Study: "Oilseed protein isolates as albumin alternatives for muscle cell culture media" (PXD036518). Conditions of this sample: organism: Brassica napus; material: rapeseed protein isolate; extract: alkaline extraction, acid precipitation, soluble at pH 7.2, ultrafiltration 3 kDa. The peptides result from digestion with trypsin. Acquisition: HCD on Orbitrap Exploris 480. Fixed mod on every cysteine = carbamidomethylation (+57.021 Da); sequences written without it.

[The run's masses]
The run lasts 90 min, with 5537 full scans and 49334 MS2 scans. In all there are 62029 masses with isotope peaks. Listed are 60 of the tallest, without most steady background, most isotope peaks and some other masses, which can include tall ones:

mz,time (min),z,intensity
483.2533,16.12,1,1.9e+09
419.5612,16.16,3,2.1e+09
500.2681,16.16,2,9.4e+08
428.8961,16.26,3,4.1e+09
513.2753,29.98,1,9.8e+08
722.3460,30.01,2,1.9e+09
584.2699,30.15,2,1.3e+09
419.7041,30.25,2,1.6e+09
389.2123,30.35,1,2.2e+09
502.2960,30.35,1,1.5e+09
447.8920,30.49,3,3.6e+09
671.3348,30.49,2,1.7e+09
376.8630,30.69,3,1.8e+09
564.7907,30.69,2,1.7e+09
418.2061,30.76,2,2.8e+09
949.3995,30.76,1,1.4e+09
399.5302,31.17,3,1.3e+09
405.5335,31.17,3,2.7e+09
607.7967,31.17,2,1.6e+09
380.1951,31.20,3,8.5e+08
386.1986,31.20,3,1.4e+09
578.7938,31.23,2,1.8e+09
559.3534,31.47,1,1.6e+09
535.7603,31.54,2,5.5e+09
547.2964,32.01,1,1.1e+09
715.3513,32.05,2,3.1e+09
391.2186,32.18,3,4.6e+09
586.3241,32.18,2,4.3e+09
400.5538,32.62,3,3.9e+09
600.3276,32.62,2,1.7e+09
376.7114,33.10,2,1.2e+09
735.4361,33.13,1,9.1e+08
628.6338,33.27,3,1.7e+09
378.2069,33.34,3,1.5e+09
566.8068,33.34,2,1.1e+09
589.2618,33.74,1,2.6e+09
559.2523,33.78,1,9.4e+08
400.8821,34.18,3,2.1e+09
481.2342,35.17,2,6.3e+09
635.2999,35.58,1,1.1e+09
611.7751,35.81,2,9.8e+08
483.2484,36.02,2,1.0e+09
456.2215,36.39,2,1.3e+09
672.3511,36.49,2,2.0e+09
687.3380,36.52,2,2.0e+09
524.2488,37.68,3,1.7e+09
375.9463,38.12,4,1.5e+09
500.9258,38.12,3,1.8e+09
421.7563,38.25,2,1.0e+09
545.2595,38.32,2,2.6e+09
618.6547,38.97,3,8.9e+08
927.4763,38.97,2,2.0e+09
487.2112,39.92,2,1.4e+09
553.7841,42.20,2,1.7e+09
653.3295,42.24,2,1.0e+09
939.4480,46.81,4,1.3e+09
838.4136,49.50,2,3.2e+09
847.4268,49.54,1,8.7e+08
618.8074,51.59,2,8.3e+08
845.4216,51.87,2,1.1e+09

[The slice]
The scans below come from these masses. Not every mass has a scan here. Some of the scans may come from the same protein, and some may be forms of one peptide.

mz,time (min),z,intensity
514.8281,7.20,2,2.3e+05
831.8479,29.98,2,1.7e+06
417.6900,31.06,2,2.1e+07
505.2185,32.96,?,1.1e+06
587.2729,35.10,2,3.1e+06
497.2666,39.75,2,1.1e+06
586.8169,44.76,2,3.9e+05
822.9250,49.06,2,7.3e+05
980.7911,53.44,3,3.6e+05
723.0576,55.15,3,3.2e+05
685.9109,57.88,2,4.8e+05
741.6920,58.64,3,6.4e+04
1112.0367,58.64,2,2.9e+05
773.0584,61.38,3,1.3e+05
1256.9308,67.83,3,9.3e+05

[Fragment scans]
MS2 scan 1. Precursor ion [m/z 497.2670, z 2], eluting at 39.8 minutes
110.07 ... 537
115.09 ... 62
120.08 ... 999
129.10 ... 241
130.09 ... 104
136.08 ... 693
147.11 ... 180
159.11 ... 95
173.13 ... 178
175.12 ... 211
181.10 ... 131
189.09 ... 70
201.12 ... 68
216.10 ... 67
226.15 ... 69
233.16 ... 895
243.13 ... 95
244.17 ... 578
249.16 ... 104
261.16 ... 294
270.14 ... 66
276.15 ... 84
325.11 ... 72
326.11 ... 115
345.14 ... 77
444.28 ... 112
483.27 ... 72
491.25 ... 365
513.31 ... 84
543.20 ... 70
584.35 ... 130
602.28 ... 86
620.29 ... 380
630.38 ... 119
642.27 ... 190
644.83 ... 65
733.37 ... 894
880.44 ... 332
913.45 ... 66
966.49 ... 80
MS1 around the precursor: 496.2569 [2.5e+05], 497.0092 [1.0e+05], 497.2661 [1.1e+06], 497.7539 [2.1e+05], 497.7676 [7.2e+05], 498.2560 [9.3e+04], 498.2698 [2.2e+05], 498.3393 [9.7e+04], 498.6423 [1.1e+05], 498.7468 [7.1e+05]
Best candidate: LFLESQEK
Reliability: 99%
Close rivals: none in contention
Annotated peaks: 120.08 is imm(F) | 129.10 is y1-H2O | 130.09 is y1-NH3 | 147.11 is y1 | 216.10 is internal SQ | 233.16 is a2 | 243.13 is internal LE | 261.16 is b2 | 276.15 is y2 | 345.14 is internal ESQ | 491.25 is y4 | 602.28 is y5-H2O | 620.29 is y5 | 733.37 is y6 | 880.44 is y7

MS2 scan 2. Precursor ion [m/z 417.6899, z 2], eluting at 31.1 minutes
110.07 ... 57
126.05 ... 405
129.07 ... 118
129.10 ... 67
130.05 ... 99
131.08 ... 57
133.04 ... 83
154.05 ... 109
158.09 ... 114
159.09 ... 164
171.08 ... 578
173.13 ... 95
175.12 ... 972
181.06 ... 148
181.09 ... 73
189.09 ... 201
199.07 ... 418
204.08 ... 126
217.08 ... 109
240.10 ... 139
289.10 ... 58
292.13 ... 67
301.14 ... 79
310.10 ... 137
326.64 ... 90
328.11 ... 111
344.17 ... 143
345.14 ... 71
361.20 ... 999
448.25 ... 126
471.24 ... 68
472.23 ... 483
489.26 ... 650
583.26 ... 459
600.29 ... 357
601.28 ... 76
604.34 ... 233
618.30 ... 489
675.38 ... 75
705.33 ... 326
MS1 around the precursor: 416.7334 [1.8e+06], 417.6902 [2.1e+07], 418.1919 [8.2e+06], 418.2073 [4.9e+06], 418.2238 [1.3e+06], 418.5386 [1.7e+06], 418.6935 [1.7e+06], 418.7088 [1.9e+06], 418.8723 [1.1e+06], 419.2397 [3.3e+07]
Best candidate: no reliable match

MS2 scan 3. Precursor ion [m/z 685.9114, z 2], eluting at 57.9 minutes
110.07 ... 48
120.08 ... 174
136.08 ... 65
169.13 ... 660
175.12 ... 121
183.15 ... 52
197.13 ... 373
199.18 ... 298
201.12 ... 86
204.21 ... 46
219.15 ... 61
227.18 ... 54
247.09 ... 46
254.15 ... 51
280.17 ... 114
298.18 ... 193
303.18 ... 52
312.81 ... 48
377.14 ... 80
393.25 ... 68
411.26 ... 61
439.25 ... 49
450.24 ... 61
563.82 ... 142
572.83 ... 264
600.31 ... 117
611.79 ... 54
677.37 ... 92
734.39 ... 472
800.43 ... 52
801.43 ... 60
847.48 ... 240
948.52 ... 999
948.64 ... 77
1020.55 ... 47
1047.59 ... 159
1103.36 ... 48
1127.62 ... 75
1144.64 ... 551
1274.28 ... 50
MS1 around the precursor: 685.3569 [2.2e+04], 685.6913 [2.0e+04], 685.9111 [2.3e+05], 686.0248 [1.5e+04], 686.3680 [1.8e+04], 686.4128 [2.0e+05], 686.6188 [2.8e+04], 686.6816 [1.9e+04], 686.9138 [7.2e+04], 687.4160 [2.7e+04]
Best candidate: LIPVTLGQVFQR
Reliability: 90%
Close rivals: LLPVTLGQVFQR (prob. 10%)
Mass alone cannot separate the I and L versions.
Annotated peaks for the leading candidate: 120.08 is imm(F) | 169.13 is internal PV-CO | 175.12 is y1 | 197.13 is internal PV | 199.18 is a2 | 201.12 is internal VT | 227.18 is b2 | 280.17 is internal PVT-H2O | 298.18 is internal PVT | 303.18 is y2 | 411.26 is internal IPVT | 450.24 is y3 | 563.82 is y10-H2O(2+) | 572.83 is y10(2+) | 677.37 is y5 | 734.39 is y6 | 847.48 is y7 | 948.52 is y8 | 1047.59 is y9 | 1127.62 is y10-NH3 | 1144.64 is y10

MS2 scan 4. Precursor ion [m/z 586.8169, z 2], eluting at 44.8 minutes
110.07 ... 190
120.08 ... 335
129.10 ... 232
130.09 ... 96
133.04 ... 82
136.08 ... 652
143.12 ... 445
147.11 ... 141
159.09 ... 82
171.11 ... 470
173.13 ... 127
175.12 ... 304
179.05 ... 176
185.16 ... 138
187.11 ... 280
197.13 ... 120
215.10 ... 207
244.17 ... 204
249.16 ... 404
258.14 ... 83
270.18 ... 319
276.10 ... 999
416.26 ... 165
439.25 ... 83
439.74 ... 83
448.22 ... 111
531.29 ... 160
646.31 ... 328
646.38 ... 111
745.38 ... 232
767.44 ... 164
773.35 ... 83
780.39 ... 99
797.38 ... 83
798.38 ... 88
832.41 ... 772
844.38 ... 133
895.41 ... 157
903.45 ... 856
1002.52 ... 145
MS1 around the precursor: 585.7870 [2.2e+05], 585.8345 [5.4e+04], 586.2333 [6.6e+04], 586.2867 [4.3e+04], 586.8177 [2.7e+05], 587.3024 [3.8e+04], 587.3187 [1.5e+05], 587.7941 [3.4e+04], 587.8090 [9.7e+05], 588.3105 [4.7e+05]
Best candidate: GLVASVDDLQR
Reliability: 99%
Close rivals: none in contention
Annotated peaks: 143.12 is a2 | 171.11 is b2 | 175.12 is y1 | 187.11 is internal SV | 215.10 is internal VD | 258.14 is internal VAS | 270.18 is b3 | 416.26 is y3 | 531.29 is y4 | 646.31 is y5 | 745.38 is y6 | 832.41 is y7 | 903.45 is y8 | 1002.52 is y9

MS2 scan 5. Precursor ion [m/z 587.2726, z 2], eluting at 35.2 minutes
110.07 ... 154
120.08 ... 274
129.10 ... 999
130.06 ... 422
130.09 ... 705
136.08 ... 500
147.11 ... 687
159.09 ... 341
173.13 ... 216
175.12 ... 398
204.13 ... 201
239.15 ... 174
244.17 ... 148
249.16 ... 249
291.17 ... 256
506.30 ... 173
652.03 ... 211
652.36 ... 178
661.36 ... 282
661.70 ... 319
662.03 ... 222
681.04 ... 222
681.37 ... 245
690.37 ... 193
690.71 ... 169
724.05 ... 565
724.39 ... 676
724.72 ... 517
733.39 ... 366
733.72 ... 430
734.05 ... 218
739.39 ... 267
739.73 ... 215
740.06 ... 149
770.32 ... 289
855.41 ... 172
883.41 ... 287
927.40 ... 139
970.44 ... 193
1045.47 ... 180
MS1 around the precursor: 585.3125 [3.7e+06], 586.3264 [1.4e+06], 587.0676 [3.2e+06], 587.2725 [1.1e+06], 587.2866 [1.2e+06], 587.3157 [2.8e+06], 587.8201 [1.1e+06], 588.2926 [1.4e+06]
Best candidate: unassigned

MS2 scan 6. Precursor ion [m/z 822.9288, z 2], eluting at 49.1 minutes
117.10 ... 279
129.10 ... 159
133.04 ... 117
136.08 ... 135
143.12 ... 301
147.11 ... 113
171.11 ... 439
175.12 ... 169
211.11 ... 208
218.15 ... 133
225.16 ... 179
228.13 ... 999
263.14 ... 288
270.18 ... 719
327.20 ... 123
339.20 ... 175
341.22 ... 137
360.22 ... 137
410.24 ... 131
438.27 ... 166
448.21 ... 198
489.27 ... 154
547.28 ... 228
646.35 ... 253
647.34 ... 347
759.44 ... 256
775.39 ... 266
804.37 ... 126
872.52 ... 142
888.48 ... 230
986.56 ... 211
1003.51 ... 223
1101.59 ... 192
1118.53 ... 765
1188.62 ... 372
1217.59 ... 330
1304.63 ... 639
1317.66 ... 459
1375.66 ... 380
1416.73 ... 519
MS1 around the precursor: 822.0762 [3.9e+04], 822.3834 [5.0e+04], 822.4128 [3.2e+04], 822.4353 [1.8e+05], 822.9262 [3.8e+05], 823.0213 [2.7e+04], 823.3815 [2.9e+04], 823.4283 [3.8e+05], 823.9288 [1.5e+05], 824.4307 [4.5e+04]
Best candidate: GLVASVDDLQSAEAAAK
Reliability: 99%
Close rivals: none in contention
Annotated peaks: 129.10 is y1-H2O | 143.12 is a2 | 147.11 is y1 | 171.11 is b2 | 218.15 is y2 | 270.18 is b3 | 341.22 is b4 | 360.22 is y4 | 410.24 is b5-H2O | 489.27 is y5 | 647.34 is y7 | 775.39 is y8 | 888.48 is y9 | 1003.51 is y10 | 1118.53 is y11 | 1217.59 is y12 | 1304.63 is y13 | 1375.66 is y14
Probably mixed in: VQVESDNLLVVSGER, 2+, precursor 822.43. Ions: 175.12 is y1 | 228.13 is b2 | 327.20 is b3 | 448.21 is y4 | 547.28 is y5 | 646.35 is y6 | 759.44 is y7 | 872.52 is y8 | 986.56 is y9 | 1101.59 is y10 | 1188.62 is y11 | 1317.66 is y12 | 1416.73 is y13

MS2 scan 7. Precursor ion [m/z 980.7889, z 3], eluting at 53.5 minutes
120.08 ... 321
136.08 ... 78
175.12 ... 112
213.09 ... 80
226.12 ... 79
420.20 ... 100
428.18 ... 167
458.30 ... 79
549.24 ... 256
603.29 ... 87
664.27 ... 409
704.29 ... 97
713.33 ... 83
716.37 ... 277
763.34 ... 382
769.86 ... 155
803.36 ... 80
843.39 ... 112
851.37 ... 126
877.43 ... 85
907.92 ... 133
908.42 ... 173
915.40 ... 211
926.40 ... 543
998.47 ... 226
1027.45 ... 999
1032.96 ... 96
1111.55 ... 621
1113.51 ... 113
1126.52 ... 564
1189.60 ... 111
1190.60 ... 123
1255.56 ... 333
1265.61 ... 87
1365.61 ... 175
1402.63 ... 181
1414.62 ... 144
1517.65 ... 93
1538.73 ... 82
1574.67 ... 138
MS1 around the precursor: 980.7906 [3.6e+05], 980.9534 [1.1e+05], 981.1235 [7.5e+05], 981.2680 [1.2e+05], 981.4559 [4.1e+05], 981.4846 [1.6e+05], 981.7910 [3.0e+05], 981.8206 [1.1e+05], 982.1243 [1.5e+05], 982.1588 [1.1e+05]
Best candidate: LPDSFRPPSNPGTGDFEVTYVDENMR
Reliability: 99%
Close rivals: none in contention
Annotated peaks: 120.08 is imm(F) | 136.08 is imm(Y) | 175.12 is y1 | 213.09 is internal PD | 420.20 is y3 | 428.18 is internal PGTGD | 549.24 is y4 | 603.29 is internal PDSFR | 664.27 is y5 | 716.37 is b6 | 763.34 is y6 | 769.86 is b15(2+) | 843.39 is b16(2+) | 907.92 is b17(2+) | 908.42 is b17(2+) M+1 | 915.40 is y16(2+) | 926.40 is y7 | 1027.45 is y8 | 1111.55 is b10 | 1126.52 is y9 | 1190.60 is b11-H2O | 1255.56 is y10 | 1365.61 is y24(2+) | 1402.63 is y11 | 1517.65 is y12 | 1538.73 is b15 | 1574.67 is y13

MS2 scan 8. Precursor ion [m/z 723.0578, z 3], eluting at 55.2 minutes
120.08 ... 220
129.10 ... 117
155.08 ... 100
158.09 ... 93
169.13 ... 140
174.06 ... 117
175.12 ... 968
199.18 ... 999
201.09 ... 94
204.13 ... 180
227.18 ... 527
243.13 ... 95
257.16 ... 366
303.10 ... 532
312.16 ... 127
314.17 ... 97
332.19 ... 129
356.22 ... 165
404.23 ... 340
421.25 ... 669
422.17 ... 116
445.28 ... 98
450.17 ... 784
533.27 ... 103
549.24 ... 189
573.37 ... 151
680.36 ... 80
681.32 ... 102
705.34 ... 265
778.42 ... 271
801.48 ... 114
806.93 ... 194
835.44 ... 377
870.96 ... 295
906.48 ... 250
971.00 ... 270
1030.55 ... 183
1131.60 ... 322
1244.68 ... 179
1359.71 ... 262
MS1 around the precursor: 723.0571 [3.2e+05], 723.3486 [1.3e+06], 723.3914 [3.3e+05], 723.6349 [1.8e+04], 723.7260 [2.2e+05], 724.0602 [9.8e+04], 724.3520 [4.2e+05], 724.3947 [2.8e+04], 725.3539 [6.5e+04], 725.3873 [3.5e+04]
Best candidate: LLEAAGGPVDLTNDLDKLQGK
Reliability: 99%
Close rivals: none in contention
Annotated peaks: 129.10 is y1-H2O | 155.08 is internal GP | 199.18 is a2 | 201.09 is internal EA | 204.13 is y2 | 227.18 is b2 | 243.13 is internal LE | 312.16 is internal PVD | 314.17 is internal LEA | 332.19 is y3 | 356.22 is b3 | 445.28 is y4 | 573.37 is y5 | 680.36 is y12(2+) | 778.42 is y14(2+) | 801.48 is y7 | 806.93 is y15(2+) | 835.44 is y16(2+) | 870.96 is y17(2+) | 906.48 is y18(2+) | 971.00 is y19(2+) | 1030.55 is y9 | 1131.60 is y10 | 1244.68 is y11 | 1359.71 is y12

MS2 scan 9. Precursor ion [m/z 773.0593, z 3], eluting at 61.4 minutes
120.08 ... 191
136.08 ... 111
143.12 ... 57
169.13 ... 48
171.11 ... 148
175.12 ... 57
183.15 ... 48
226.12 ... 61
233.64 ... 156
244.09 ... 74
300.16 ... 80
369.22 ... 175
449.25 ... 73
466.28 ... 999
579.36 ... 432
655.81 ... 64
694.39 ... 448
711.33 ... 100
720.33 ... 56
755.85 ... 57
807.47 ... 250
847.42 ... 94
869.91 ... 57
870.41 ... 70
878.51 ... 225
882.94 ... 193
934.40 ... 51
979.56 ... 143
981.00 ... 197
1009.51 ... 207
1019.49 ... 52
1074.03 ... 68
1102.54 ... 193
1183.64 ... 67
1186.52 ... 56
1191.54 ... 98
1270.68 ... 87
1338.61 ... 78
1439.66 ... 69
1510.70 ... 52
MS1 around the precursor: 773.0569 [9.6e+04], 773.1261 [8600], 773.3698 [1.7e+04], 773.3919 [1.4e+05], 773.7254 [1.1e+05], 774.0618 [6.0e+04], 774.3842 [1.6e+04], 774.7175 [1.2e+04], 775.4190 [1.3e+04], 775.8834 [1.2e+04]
Best candidate: not identified

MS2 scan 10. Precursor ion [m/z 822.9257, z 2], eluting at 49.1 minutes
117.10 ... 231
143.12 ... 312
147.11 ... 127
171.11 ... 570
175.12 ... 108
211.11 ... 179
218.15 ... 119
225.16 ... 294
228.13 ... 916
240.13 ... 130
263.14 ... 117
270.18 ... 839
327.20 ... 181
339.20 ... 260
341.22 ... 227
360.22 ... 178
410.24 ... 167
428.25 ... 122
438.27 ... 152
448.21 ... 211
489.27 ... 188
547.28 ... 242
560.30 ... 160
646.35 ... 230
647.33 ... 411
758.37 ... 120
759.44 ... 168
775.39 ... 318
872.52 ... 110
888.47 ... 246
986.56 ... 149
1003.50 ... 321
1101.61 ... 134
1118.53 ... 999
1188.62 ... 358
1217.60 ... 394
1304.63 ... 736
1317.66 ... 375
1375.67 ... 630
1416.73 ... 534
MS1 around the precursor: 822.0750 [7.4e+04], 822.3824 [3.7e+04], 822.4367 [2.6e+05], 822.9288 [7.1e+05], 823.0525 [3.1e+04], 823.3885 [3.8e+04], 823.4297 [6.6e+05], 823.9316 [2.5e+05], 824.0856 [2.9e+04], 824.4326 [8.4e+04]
The same precursor as scan 6 and at about the same time. Shared peaks include that scan's y7, y8, y9, y10, y11, y12, y13 and y14.
Best candidate: GLVASVDDLQSAEAAAK
Reliability: 99%
Close rivals: none in contention
Annotated peaks: 143.12 is a2 | 147.11 is y1 | 171.11 is b2 | 218.15 is y2 | 270.18 is b3 | 341.22 is b4 | 360.22 is y4 | 410.24 is b5-H2O | 428.25 is b5 | 489.27 is y5 | 560.30 is y6 | 647.33 is y7 | 758.37 is y8-NH3 | 775.39 is y8 | 888.47 is y9 | 1003.50 is y10 | 1118.53 is y11 | 1217.60 is y12 | 1304.63 is y13 | 1375.67 is y14
Probably mixed in: VQVESDNLLVVSGER, 2+, precursor 822.43. Ions: 175.12 is y1 | 228.13 is b2 | 327.20 is b3 | 448.21 is y4 | 547.28 is y5 | 646.35 is y6 | 759.44 is y7 | 872.52 is y8 | 986.56 is y9 | 1188.62 is y11 | 1317.66 is y12 | 1416.73 is y13

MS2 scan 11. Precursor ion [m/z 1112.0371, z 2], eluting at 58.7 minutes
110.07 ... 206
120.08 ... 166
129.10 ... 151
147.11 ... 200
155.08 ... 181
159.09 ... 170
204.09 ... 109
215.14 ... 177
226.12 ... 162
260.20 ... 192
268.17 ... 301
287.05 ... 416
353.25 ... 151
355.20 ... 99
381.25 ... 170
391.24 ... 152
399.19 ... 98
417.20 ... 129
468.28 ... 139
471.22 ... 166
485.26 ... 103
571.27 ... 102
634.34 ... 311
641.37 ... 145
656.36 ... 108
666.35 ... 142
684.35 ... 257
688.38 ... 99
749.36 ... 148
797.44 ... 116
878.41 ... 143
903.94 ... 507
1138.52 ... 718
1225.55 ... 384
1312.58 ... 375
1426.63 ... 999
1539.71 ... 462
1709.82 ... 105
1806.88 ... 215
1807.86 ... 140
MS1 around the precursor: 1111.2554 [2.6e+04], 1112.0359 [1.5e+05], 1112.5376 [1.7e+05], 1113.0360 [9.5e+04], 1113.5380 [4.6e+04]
Best candidate: LTDSPGLINSSPYEDGWMIK
Reliability: 99%
Close rivals: none in contention
Annotated peaks: 129.10 is y1-H2O | 147.11 is y1 | 155.08 is internal PG | 159.09 is imm(W) | 215.14 is b2 | 260.20 is y2 | 268.17 is internal PGL | 355.20 is internal SPGL | 381.25 is internal PGLI | 391.24 is y3 | 399.19 is b4-H2O | 417.20 is b4 | 571.27 is b6 | 634.34 is y5 | 666.35 is b7-H2O | 684.35 is b7 | 749.36 is y6 | 797.44 is b8 | 878.41 is y7 | 903.94 is y16(2+) | 1138.52 is y9 | 1225.55 is y10 | 1312.58 is y11 | 1426.63 is y12 | 1539.71 is y13 | 1709.82 is y15 | 1806.88 is y16

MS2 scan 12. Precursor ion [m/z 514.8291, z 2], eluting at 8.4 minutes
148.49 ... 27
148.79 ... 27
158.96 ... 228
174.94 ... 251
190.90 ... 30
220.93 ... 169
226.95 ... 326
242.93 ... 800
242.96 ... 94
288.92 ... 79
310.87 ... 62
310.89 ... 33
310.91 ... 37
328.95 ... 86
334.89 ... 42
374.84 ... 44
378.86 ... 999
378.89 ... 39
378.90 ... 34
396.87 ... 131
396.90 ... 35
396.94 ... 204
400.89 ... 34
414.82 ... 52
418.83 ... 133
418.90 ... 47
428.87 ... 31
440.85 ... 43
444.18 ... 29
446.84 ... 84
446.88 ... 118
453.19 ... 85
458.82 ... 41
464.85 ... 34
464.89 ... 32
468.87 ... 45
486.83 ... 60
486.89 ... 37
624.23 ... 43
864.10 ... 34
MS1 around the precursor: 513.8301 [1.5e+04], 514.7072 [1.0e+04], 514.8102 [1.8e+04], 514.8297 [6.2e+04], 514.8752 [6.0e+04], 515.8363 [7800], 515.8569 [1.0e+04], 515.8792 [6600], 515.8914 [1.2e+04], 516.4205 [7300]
Best candidate: unidentified

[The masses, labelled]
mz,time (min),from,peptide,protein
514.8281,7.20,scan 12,not assigned,-
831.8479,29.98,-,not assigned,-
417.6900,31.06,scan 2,not assigned,-
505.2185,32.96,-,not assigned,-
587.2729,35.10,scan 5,not assigned,-
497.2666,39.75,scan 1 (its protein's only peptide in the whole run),LFLESQEK,Clathrin light chain (A0ABQ7ZY31) (rests on one peptide)
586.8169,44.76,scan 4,GLVASVDDLQR,hypothetical protein (A0A816YG66)
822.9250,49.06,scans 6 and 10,GLVASVDDLQSAEAAAK,a variant or close relative of hypothetical protein (A0A816YG66)
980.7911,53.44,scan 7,LPDSFRPPSNPGTGDFEVTYVDENMR,hypothetical protein (A0A816YG66)
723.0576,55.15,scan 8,LLEAAGGPVDLTNDLDKLQGK,hypothetical protein (A0A816YG66)
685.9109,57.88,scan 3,LIPVTLGQVFQR,hypothetical protein (A0A816YG66)
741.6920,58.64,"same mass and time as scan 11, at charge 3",LTDSPGLINSSPYEDGWMIK,Glycine cleavage system H protein (A0A078H4F2)
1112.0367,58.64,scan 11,LTDSPGLINSSPYEDGWMIK,Glycine cleavage system H protein (A0A078H4F2)
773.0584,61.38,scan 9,not assigned,-
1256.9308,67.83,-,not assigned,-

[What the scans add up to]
- Scans 3, 4, 6, 7, 8 and 10: 5 peptides of hypothetical protein (DARMORV10_A07P09040.1, A0A816YG66) or of its close relatives.